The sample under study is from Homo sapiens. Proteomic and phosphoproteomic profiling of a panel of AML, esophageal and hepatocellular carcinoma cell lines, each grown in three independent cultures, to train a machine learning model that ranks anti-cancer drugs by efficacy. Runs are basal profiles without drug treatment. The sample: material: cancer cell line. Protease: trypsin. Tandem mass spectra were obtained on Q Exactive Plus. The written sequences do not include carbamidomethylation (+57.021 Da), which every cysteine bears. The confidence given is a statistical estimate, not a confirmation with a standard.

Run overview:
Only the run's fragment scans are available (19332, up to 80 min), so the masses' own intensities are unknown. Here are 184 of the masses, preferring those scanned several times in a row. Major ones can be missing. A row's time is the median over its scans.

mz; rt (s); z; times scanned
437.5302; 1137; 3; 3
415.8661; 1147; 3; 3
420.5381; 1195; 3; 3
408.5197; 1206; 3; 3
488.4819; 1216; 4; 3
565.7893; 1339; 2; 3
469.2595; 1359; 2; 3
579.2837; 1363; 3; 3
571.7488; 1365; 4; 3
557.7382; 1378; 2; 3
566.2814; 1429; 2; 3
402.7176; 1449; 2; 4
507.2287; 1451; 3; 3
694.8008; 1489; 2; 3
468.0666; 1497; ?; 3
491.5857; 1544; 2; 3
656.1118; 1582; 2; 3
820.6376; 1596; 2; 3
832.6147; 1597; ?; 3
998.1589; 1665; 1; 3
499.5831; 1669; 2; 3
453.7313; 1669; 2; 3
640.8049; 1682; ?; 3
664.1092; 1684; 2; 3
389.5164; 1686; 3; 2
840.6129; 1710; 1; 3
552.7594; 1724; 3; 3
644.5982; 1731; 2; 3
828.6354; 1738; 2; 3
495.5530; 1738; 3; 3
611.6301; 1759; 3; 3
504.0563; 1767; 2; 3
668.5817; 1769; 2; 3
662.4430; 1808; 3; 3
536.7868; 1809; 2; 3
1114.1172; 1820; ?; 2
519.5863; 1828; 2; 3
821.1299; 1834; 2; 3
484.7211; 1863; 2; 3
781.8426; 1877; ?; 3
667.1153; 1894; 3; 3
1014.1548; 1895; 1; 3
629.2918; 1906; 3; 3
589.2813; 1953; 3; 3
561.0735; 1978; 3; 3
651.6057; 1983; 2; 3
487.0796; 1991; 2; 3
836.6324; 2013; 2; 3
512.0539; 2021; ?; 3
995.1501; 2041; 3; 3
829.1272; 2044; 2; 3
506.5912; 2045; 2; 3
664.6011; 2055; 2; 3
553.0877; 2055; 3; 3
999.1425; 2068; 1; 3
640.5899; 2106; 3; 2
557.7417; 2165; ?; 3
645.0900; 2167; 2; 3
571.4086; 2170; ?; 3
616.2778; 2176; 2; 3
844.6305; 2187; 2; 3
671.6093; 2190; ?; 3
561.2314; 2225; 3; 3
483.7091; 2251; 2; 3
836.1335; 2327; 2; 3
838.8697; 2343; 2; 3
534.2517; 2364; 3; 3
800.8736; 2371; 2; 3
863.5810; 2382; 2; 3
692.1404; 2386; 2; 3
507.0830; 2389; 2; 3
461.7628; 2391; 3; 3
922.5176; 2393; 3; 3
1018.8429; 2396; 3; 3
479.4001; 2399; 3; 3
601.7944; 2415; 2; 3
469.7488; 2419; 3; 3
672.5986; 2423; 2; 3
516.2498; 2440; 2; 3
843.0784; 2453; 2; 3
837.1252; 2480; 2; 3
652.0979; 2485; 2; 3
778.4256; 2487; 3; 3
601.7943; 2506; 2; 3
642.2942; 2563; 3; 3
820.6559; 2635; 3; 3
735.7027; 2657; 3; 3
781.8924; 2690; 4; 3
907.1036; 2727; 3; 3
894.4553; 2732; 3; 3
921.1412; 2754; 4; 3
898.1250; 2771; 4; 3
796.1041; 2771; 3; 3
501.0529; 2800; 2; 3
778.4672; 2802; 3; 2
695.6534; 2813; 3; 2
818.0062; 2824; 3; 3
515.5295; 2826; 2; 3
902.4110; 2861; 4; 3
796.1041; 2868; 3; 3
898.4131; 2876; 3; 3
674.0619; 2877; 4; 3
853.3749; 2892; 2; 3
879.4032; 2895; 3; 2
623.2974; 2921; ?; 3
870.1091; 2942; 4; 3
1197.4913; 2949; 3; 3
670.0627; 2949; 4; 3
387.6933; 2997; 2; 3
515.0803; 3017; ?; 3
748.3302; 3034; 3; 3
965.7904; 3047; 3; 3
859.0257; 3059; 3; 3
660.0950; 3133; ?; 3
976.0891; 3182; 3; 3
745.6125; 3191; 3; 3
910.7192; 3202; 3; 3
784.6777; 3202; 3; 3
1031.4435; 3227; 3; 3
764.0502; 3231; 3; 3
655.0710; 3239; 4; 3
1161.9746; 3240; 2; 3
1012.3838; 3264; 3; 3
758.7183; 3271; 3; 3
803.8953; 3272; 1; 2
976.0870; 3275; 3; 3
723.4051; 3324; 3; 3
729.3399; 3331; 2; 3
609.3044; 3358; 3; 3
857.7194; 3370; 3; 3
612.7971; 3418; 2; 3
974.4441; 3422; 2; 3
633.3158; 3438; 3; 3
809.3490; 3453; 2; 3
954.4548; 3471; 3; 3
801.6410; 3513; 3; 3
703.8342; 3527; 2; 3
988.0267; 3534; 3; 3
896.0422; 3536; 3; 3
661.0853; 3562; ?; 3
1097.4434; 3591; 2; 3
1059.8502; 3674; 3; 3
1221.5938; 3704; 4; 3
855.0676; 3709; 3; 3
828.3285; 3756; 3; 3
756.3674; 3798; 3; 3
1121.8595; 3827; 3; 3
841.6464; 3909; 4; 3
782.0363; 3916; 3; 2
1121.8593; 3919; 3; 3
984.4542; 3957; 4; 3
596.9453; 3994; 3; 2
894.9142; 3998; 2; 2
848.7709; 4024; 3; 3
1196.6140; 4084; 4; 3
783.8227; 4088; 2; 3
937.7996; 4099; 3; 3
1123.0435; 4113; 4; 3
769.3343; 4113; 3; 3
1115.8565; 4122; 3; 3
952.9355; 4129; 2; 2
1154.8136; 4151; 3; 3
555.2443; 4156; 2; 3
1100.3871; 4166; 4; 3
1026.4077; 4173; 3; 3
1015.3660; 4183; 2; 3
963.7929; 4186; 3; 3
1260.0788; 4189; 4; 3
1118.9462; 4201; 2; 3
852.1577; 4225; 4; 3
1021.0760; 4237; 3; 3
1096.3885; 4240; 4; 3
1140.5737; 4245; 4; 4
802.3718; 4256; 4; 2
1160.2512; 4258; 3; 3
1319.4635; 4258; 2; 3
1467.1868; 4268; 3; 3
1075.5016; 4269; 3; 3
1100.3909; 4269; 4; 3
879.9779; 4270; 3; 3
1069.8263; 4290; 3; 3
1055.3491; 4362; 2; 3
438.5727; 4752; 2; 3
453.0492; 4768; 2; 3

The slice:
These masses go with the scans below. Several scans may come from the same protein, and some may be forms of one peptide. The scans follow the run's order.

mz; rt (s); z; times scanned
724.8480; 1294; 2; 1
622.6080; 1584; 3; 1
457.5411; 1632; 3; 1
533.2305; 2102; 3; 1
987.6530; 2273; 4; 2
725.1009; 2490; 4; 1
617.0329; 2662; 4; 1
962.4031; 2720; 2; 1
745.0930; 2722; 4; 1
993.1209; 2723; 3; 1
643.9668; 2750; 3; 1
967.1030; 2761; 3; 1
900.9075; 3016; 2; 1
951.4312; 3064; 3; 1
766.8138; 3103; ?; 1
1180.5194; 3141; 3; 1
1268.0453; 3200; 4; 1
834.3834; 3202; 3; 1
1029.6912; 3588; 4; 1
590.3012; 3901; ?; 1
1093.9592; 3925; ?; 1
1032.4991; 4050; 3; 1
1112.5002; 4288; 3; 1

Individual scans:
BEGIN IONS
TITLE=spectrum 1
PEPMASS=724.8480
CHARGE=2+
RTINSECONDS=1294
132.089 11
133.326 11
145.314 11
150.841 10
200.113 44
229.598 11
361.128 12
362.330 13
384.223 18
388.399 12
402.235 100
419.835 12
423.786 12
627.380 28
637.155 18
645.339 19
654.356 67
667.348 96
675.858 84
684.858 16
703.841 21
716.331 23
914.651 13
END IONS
Possible peptides: not identified

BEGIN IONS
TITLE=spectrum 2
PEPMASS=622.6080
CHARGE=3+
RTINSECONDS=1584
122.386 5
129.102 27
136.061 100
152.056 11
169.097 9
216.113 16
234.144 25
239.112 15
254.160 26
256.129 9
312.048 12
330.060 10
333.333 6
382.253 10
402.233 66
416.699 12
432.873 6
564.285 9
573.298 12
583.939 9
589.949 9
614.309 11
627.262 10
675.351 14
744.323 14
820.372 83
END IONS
Possible peptides:
1. KPRPS[+79.9663]EGDEDCLPASK (90%)
Protein: Ribonuclease P protein subunit p30 (RPP30, P78346)
Peaks accounted for:
234.144 → y2
402.233 → y4
675.351 → y6
382.253 → b3
129.102 → y1-H2O
820.372 → y15-H3PO4++
627.262 → b11-H3PO4++
589.949 → precursor-H3PO4+++
169.097 → internal PA
254.160 → internal PR
256.129 → internal PAS

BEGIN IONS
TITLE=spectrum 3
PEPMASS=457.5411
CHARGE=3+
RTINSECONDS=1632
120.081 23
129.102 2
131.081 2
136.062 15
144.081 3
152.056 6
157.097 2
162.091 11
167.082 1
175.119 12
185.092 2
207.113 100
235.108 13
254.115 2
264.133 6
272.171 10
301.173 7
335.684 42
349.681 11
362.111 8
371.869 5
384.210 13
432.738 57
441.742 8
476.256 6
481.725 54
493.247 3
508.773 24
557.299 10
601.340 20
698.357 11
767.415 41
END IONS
Possible peptides:
1. SFSSPPS[+79.9663]PSNKR (99%)
Protein: Uncharacterized protein C6orf132 (C6orf132, Q5T0Z8)
Peaks accounted for:
175.119 → y1
601.340 → y5
301.173 → y5++
481.725 → y8++
235.108 → b2
335.684 → y6-H3PO4++
767.415 → y7-H3PO4
384.210 → y7-H3PO4++
432.738 → y8-H3PO4++
476.256 → y9-H3PO4++
207.113 → a2
157.097 → internal SP-CO
167.082 → internal SP-H2O
185.092 → internal SP
362.111 → internal PPS[+79.9663]
120.081 → imm(F)

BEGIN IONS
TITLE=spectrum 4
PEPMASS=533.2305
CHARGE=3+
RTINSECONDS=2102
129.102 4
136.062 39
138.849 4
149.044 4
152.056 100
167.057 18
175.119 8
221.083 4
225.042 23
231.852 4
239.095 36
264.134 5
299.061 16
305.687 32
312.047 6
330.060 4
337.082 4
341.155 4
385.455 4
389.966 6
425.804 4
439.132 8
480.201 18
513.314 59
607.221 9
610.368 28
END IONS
Possible peptides:
1. DRS[+79.9663]PAAET[+79.9663]PPLQR (90%)
Protein: Epidermal growth factor receptor kinase substrate 8-like protein 1 (EPS8L1, Q8TE68)
Peaks accounted for:
175.119 → y1
513.314 → y4
610.368 → y5
305.687 → y5++
439.132 → b3
607.221 → b5
341.155 → b3-H3PO4

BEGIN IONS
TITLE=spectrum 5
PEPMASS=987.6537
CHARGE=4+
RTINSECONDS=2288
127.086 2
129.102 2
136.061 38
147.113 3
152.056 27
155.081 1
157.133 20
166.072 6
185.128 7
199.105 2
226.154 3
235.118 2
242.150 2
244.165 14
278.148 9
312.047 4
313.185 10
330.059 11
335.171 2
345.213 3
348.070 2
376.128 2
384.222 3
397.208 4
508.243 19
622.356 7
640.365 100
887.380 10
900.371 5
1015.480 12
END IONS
Possible peptides:
1. ALQADS[+79.9663]PHSSSGMSEVHS[+79.9663]PGEHSGQSQGPPT[+79.9663]PPTTPK (30%)
2. ALQADS[+79.9663]PHSSSGMSEVHSPGEHSGQS[+79.9663]QGPPT[+79.9663]PPTTPK (5%)
3. ALQADS[+79.9663]PHSSSGMSEVHSPGEHS[+79.9663]GQSQGPPT[+79.9663]PPTTPK (5%)
4. ALQADS[+79.9663]PHSSSGMS[+79.9663]EVHSPGEHSGQSQGPPT[+79.9663]PPTTPK (5%)
The peaks do not settle the modification site.
Protein: Transcription factor SOX-9 (SOX9, P48436), if the peptide is right
Fragments explained for the first candidate:
147.113 → y1
244.165 → y2
345.213 → y3
640.365 → y6
1015.480 → y9
508.243 → y9++
185.128 → b2
313.185 → b3
384.222 → b4
900.371 → b8
129.102 → y1-H2O
226.154 → y2-H2O
622.356 → y6-H2O
157.133 → a2
127.086 → internal PG-CO
155.081 → internal PG
235.118 → internal PH
242.150 → internal LQ
376.128 → internal PPT[+79.9663]
397.208 → internal PPTT

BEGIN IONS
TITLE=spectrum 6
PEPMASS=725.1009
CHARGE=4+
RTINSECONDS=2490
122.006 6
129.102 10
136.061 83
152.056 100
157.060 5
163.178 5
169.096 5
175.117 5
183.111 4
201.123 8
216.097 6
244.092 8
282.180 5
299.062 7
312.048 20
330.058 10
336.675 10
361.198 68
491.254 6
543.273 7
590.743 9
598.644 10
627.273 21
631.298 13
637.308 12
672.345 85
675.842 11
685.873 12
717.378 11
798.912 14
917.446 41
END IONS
Possible peptides:
1. SSSPALKPKPNPPS[+79.9663]PENTASSAPVDWR (40%)
2. SSS[+79.9663]PALKPKPNPPSPENTASSAPVDWR (25%)
3. SS[+79.9663]SPALKPKPNPPSPENTASSAPVDWR (15%)
4. S[+79.9663]SSPALKPKPNPPSPENTASSAPVDWR (10%)
The peaks do not settle the modification site.
Protein: Uncharacterized protein C6orf132 (C6orf132, Q5T0Z8)
Fragments explained for the first candidate:
175.117 → y1
361.198 → y2
672.345 → y5
336.675 → y5++
917.446 → y8
543.273 → b6
637.308 → b18+++
157.060 → b2-H2O
244.092 → b3-H2O
685.873 → b14-H3PO4++
798.912 → b16-H3PO4++
169.096 → internal PA
216.097 → internal NT
282.180 → internal PAL

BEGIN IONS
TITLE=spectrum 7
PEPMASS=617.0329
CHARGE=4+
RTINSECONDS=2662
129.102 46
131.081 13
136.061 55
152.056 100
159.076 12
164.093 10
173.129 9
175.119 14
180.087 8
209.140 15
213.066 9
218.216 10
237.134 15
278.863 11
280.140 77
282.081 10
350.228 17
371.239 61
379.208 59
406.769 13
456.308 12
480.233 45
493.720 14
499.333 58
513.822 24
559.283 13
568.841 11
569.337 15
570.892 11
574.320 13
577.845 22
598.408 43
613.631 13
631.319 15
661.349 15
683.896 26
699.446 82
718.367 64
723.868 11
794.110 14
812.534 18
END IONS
Possible peptides:
1. AAHVPENS[+79.9663]DT[+79.9663]EQDVLTVKPVR (99%)
Protein: Zinc finger protein 106 (ZNF106, Q9H2Y7)
Peaks accounted for:
175.119 → y1
371.239 → y3
499.333 → y4
598.408 → y5
699.446 → y6
350.228 → y6++
812.534 → y7
406.769 → y7++
456.308 → y8++
513.822 → y9++
577.845 → y10++
280.140 → b3
379.208 → b4
568.841 → y10-H2O++
569.337 → y10-NH3++
683.896 → y12-H3PO4++
723.868 → y12-H2O++
209.140 → internal HV-CO
237.134 → internal HV

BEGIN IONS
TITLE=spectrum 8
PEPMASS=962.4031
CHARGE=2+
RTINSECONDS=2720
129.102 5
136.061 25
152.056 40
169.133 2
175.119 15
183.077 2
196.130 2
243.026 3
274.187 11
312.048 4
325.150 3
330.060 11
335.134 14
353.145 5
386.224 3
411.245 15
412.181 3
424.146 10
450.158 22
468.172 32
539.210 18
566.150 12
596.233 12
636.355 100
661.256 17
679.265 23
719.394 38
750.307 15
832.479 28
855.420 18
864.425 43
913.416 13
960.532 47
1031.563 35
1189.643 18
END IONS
Possible peptides:
1. [-17.0265]-QAST[+79.9663]DAGTAGALT[+79.9663]PQHVR (55%)
2. [-17.0265]-QAS[+79.9663]TDAGTAGALT[+79.9663]PQHVR (40%)
The peaks do not settle the modification site.
Protein: Transcriptional coactivator YAP1 (YAP1, P46937)
Fragments explained for the first candidate:
175.119 → y1
274.187 → y2
411.245 → y3
636.355 → y5
183.077 → b2
566.150 → b5
719.394 → y6-H3PO4
832.479 → y7-H3PO4
960.532 → y9-H3PO4
1031.563 → y10-H3PO4
1189.643 → y12-H3PO4
353.145 → b4-H3PO4
468.172 → b5-H3PO4
539.210 → b6-H3PO4
596.233 → b7-H3PO4
913.416 → precursor-H3PO4++

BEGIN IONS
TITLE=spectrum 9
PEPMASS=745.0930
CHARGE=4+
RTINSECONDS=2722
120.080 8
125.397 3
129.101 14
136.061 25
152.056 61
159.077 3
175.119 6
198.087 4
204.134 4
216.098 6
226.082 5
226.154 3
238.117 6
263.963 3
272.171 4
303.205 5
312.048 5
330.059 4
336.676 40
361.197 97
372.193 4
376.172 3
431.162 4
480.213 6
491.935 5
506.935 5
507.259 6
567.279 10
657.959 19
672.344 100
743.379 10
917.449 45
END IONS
Possible peptides:
1. SSS[+79.9663]PALKPKPNPPS[+79.9663]PENTASSAPVDWR (30%)
2. SS[+79.9663]SPALKPKPNPPS[+79.9663]PENTASSAPVDWR (10%)
3. S[+79.9663]SSPALKPKPNPPS[+79.9663]PENTASSAPVDWR (10%)
The peaks do not settle the modification site.
Protein: Uncharacterized protein C6orf132 (C6orf132, Q5T0Z8), if the peptide is right
Fragments explained for the first candidate:
175.119 → y1
361.197 → y2
672.344 → y5
336.676 → y5++
743.379 → y6
372.193 → y6++
917.449 → y8
376.172 → b7++
159.077 → internal AS
198.087 → internal NT-H2O
216.098 → internal NT
226.154 → internal KP

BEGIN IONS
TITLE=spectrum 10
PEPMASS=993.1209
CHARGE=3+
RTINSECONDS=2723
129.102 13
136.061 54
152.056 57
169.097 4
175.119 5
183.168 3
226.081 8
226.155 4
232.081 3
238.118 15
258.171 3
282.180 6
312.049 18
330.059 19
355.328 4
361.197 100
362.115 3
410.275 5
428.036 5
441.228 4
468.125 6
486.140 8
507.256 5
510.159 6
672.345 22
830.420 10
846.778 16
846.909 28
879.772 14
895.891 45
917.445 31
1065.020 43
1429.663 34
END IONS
Possible peptides:
1. SSS[+79.9663]PALKPKPNPPS[+79.9663]PENTASSAPVDWR (50%)
2. S[+79.9663]SSPALKPKPNPPS[+79.9663]PENTASSAPVDWR (20%)
3. SS[+79.9663]SPALKPKPNPPS[+79.9663]PENTASSAPVDWR (15%)
The peaks do not settle the modification site.
Protein: Uncharacterized protein C6orf132 (C6orf132, Q5T0Z8)
Fragments explained for the first candidate:
175.119 → y1
361.197 → y2
672.345 → y5
830.420 → y7
917.445 → y8
1429.663 → y13
895.891 → y16++
510.159 → b5
846.909 → y16-H3PO4++
1065.020 → y20-H3PO4++
169.097 → internal PA
226.155 → internal KP
282.180 → internal PAL
410.275 → internal PALK

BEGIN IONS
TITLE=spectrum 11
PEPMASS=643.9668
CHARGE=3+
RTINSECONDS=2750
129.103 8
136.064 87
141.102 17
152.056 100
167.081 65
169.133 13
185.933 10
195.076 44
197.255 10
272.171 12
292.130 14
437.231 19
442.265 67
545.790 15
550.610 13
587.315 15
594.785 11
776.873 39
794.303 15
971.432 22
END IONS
Possible peptides:
1. LS[+79.9663]PPVASGGIPHQS[+79.9663]PPTK (50%)
2. LSPPVAS[+79.9663]GGIPHQS[+79.9663]PPTK (5%)
The peaks do not settle the modification site.
Protein: Msx2-interacting protein (SPEN, Q96T58), if the peptide is right
Fragments explained for the first candidate:
442.265 → y4
971.432 → y8
776.873 → y15++
550.610 → y16+++
129.103 → y1-H2O
437.231 → y8-H3PO4++

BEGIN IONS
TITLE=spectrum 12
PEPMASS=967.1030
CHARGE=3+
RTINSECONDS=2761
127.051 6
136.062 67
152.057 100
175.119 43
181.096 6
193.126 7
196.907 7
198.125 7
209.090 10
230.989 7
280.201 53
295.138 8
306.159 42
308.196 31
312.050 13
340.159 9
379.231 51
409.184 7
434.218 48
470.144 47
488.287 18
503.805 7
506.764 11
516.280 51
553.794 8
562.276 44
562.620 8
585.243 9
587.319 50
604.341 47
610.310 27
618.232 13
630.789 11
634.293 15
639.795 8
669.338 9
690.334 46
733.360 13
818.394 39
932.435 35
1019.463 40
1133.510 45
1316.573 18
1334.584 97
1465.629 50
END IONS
Possible peptides:
1. QPPPLAPQS[+79.9663]PQGGVMGGSNSNQQQQMR (90%)
Protein: Transcriptional coactivator YAP1 (YAP1, P46937)
Peaks accounted for:
175.119 → y1
306.159 → y2
434.218 → y3
562.276 → y4
690.334 → y5
818.394 → y6
932.435 → y7
1019.463 → y8
1133.510 → y9
1334.584 → y12
1465.629 → y13
604.341 → b6
1316.573 → y12-H2O
209.090 → b2-NH3
516.280 → b5-NH3
587.319 → b6-NH3
198.125 → a2
308.196 → internal PPL
340.159 → internal PQGG
379.231 → internal PPLA
618.232 → internal PQS[+79.9663]PQ

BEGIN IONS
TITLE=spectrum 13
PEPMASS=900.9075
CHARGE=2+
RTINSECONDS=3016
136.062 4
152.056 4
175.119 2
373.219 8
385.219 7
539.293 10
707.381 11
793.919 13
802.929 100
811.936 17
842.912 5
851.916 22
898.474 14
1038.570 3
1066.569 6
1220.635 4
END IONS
Possible peptides:
1. RIDFTPVS[+79.9663]PAPS[+79.9663]PTR (65%)
2. RIDFT[+79.9663]PVSPAPS[+79.9663]PTR (25%)
The peaks do not settle the modification site.
Protein: PABIR family member 2 (PABIR2, Q7Z309)
Fragments explained for the first candidate:
175.119 → y1
373.219 → y3
385.219 → b3
539.293 → y5-H3PO4
707.381 → y7-H3PO4
898.474 → b8-H3PO4
1066.569 → b10-H3PO4
851.916 → precursor-H3PO4++

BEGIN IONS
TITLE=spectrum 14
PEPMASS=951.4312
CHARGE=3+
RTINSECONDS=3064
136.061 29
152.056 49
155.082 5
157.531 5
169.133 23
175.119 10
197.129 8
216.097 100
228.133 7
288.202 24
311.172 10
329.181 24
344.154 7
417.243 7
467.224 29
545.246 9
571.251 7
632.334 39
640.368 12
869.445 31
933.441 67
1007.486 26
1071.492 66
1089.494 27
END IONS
Possible peptides:
1. SQLPTLEQDGGTQNPVSS[+79.9663]PGM[+15.9949]SQELR (70%)
2. SQLPTLEQDGGTQNPVS[+79.9663]SPGM[+15.9949]SQELR (15%)
The peaks do not settle the modification site.
Protein: Transcriptional coactivator YAP1 (YAP1, P46937)
Fragments explained for the first candidate:
175.119 → y1
288.202 → y2
417.243 → y3
632.334 → y5
933.441 → y8
467.224 → y8++
216.097 → b2
329.181 → b3
640.368 → b6
869.445 → y8-CH4SO
1089.494 → y10-H3PO4
545.246 → y10-H3PO4++
311.172 → b3-H2O
155.082 → internal PG
169.133 → internal PV-CO
197.129 → internal PV
344.154 → internal TQN

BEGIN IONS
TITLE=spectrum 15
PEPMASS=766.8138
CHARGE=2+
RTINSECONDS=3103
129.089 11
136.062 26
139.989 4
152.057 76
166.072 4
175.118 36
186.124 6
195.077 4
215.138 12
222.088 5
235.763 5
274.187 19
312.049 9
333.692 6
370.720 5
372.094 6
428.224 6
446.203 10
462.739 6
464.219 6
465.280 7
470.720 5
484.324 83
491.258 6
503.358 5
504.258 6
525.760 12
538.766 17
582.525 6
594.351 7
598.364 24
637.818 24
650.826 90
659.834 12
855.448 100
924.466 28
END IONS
Possible peptides:
1. ELS[+79.9663]TS[+79.9663]PCNPIVR (70%)
2. ELST[+79.9663]S[+79.9663]PCNPIVR (25%)
The peaks do not settle the modification site.
Protein: Zinc finger protein 106 (ZNF106, Q9H2Y7)
Fragments explained for the first candidate:
175.118 → y1
274.187 → y2
484.324 → y4
598.364 → y5
855.448 → y7
428.224 → y7++
924.466 → y8-H3PO4
462.739 → y8-H3PO4++
215.138 → a2

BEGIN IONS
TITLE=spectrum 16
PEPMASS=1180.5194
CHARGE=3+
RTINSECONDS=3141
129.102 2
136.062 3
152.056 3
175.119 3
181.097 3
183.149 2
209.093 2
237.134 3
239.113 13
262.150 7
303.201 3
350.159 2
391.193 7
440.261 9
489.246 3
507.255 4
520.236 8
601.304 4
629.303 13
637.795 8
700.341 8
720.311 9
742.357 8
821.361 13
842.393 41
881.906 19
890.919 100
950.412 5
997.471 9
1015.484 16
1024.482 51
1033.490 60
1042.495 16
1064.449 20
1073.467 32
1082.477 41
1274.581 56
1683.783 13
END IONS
Possible peptides:
1. APVS[+79.9663]STESVIQSNT[+79.9663]PTPPPSQPLNETAEEESR (15%)
2. APVSS[+79.9663]TESVIQSNT[+79.9663]PTPPPSQPLNETAEEESR (15%)
3. APVSSTES[+79.9663]VIQSNT[+79.9663]PTPPPSQPLNETAEEESR (10%)
4. APVSST[+79.9663]ESVIQSNT[+79.9663]PTPPPSQPLNETAEEESR (5%)
The peaks do not settle the modification site.
Protein: Echinoderm microtubule-associated protein-like 4 (EML4, Q9HC35), if the peptide is right
Fragments explained for the first candidate:
175.119 → y1
262.150 → y2
391.193 → y3
520.236 → y4
720.311 → y6
821.361 → y7
950.412 → y8
1064.449 → y9
1274.581 → y11
637.795 → y11++
1683.783 → y15
842.393 → y15++
890.919 → y16++
881.906 → y16-H2O++
507.255 → internal PPPSQ

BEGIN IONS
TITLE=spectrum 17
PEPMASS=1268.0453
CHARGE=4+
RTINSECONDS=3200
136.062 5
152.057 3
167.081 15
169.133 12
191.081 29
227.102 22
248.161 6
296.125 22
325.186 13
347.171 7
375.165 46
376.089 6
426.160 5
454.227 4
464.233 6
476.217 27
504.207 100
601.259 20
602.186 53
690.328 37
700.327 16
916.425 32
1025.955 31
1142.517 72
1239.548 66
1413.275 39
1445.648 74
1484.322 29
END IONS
Possible peptides: unassigned

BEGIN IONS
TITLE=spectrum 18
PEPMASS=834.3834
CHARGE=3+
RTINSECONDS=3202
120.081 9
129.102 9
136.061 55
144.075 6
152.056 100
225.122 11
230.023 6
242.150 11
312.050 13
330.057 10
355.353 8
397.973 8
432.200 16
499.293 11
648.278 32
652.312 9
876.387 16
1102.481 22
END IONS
Possible peptides:
1. LQELNAHIVVS[+79.9663]DPEDITDCPR (90%)
Protein: Serine/threonine-protein kinase N2 (PKN2, Q16513)
Peaks accounted for:
432.200 → y3
648.278 → y5
876.387 → y7
1102.481 → y9
242.150 → b2
225.122 → b2-NH3

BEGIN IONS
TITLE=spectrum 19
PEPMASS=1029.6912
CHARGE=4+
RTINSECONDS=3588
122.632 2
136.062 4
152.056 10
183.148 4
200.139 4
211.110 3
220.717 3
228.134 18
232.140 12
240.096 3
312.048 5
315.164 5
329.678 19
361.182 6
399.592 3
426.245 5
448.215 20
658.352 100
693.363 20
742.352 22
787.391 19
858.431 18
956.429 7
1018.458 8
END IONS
Possible peptides:
1. NLSPSQEEAGLEDGVS[+79.9663]GEISDTELEQTDSCAEPLSEGR (20%)
2. NLSPSQEEAGLEDGVSGEIS[+79.9663]DTELEQTDSCAEPLSEGR (20%)
3. NLSPSQEEAGLEDGVSGEISDTELEQTDS[+79.9663]CAEPLSEGR (15%)
4. NLSPSQEEAGLEDGVSGEISDTELEQT[+79.9663]DSCAEPLSEGR (15%)
The peaks do not settle the modification site.
Protein: Poly(A)-specific ribonuclease PARN (PARN, O95453), if the peptide is right
Fragments explained for the first candidate:
232.140 → y2
361.182 → y3
448.215 → y4
658.352 → y6
329.678 → y6++
787.391 → y7
858.431 → y8
1018.458 → y9
228.134 → b2
315.164 → b3
956.429 → b9
211.110 → b2-NH3
200.139 → a2

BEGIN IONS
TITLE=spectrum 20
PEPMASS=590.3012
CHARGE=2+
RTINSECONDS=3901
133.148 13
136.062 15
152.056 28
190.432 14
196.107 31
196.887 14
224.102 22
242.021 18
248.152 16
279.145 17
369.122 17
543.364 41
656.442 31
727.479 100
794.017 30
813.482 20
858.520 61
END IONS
Possible peptides:
1. GS[+79.9663]PMALLLAAR (90%)
Protein: Uncharacterized protein C6orf132 (C6orf132, Q5T0Z8)
Peaks accounted for:
543.364 → y5
656.442 → y6
727.479 → y7
858.520 → y8
224.102 → b3-H3PO4

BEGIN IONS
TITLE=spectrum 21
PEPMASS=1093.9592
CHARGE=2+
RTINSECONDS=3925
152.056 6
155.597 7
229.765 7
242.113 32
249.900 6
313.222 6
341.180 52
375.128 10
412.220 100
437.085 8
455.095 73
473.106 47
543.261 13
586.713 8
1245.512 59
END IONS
Possible peptides:
1. [+42.0106]-AQVAMSTLPVEDEES[+79.9663]SESR (30%)
2. [+42.0106]-AQVAMSTLPVEDEESSES[+79.9663]R (30%)
3. [+42.0106]-AQVAMSTLPVEDEESS[+79.9663]ESR (30%)
The peaks do not settle the modification site.
Protein: General transcription factor II-I (GTF2I, P78347)
Fragments explained for the first candidate:
242.113 → b2
341.180 → b3
412.220 → b4
543.261 → b5
1245.512 → y11-H3PO4

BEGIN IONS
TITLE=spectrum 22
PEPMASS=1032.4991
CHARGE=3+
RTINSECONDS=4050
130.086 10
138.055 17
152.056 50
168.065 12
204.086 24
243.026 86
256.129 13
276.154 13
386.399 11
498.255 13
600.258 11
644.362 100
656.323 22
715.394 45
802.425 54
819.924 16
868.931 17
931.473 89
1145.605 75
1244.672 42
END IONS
Possible peptides:
1. DSELKT[+79.9663]PPS[+79.9663]VGPPSVTVVTLESAPSALEK (35%)
2. DSELKT[+79.9663]PPSVGPPS[+79.9663]VTVVTLESAPSALEK (20%)
3. DS[+79.9663]ELKTPPS[+79.9663]VGPPSVTVVTLESAPSALEK (10%)
4. DSELKT[+79.9663]PPSVGPPSVT[+79.9663]VVTLESAPSALEK (5%)
The peaks do not settle the modification site.
Protein: Msx2-interacting protein (SPEN, Q96T58), if the peptide is right
Fragments explained for the first candidate:
276.154 → y2
644.362 → y6
715.394 → y7
802.425 → y8
931.473 → y9
1145.605 → y11
1244.672 → y12
130.086 → y1-NH3
656.323 → b6-H3PO4
256.129 → internal SAP
498.255 → internal PSALE

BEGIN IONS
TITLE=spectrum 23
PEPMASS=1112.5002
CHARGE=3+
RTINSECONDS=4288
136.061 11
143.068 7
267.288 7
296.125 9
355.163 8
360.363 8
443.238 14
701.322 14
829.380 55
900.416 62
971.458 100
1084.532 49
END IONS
Possible peptides:
1. DSLGDFIEHYAQLGPSS[+79.9663]PEQLAAGAEEGGGPR (30%)
2. DS[+79.9663]LGDFIEHYAQLGPSSPEQLAAGAEEGGGPR (15%)
3. DSLGDFIEHYAQLGPS[+79.9663]SPEQLAAGAEEGGGPR (10%)
The peaks do not settle the modification site.
Protein: Transcriptional regulator protein Pur-beta (PURB, Q96QR8), if the peptide is right
Fragments explained for the first candidate:
443.238 → y5
701.322 → y7
829.380 → y9
900.416 → y10
971.458 → y11
1084.532 → y12
355.163 → b4-H2O

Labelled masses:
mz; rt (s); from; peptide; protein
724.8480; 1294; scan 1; unassigned; -
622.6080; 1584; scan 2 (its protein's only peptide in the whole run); KPRPS[+79.9663]EGDEDCLPASK; RPP30 (rests on one peptide)
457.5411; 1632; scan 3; SFSSPPS[+79.9663]PSNKR; C6orf132
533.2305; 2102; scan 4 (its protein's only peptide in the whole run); DRS[+79.9663]PAAET[+79.9663]PPLQR; EPS8L1 (rests on one peptide)
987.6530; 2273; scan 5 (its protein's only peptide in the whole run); ALQADS[+79.9663]PHSSSGMSEVHS[+79.9663]PGEHSGQSQGPPT[+79.9663]PPTTPK (only a guess); SOX9, if the peptide is right (rests on one peptide)
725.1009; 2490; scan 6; SSSPALKPKPNPPS[+79.9663]PENTASSAPVDWR (site uncertain); C6orf132
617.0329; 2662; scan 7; AAHVPENS[+79.9663]DT[+79.9663]EQDVLTVKPVR; ZNF106
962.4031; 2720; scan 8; [-17.0265]-QAST[+79.9663]DAGTAGALT[+79.9663]PQHVR (site uncertain); YAP1
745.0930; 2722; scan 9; SSS[+79.9663]PALKPKPNPPS[+79.9663]PENTASSAPVDWR (only a guess); C6orf132, if the peptide is right
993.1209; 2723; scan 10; SSS[+79.9663]PALKPKPNPPS[+79.9663]PENTASSAPVDWR (site uncertain); C6orf132
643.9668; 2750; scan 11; LS[+79.9663]PPVASGGIPHQS[+79.9663]PPTK (uncertain); SPEN, if the peptide is right
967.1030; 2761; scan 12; QPPPLAPQS[+79.9663]PQGGVMGGSNSNQQQQMR; YAP1
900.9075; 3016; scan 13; RIDFTPVS[+79.9663]PAPS[+79.9663]PTR (site uncertain); PABIR2
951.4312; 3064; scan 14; SQLPTLEQDGGTQNPVSS[+79.9663]PGM[+15.9949]SQELR (site uncertain); YAP1
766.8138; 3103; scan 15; ELS[+79.9663]TS[+79.9663]PCNPIVR (site uncertain); ZNF106
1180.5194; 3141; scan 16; APVS[+79.9663]STESVIQSNT[+79.9663]PTPPPSQPLNETAEEESR (only a guess); EML4, if the peptide is right
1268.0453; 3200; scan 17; unassigned; -
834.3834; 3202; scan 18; LQELNAHIVVS[+79.9663]DPEDITDCPR; PKN2
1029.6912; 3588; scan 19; NLSPSQEEAGLEDGVS[+79.9663]GEISDTELEQTDSCAEPLSEGR (only a guess); PARN, if the peptide is right
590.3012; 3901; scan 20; GS[+79.9663]PMALLLAAR; C6orf132
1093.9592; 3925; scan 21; [+42.0106]-AQVAMSTLPVEDEES[+79.9663]SESR (site uncertain); GTF2I
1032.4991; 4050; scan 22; DSELKT[+79.9663]PPS[+79.9663]VGPPSVTVVTLESAPSALEK (only a guess); SPEN, if the peptide is right
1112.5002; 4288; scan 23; DSLGDFIEHYAQLGPSS[+79.9663]PEQLAAGAEEGGGPR (only a guess); PURB, if the peptide is right

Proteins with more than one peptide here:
- Scans 3, 6, 10 and 20: 3 peptides of Uncharacterized protein C6orf132 (C6orf132, Q5T0Z8). These scans cover residues 436-462, 836-846 and 963-974 of its 1188 residues. Scan 9 may belong here too.
- Scans 7 and 15: 2 peptides of Zinc finger protein 106 (ZNF106, Q9H2Y7). These scans cover residues 637-648 and 1363-1383 of its 1883 residues.
- Scans 8, 12 and 14: 3 peptides of Transcriptional coactivator YAP1 (YAP1, P46937). These scans cover residues 107-124, 281-307 and 350-375 of its 504 residues.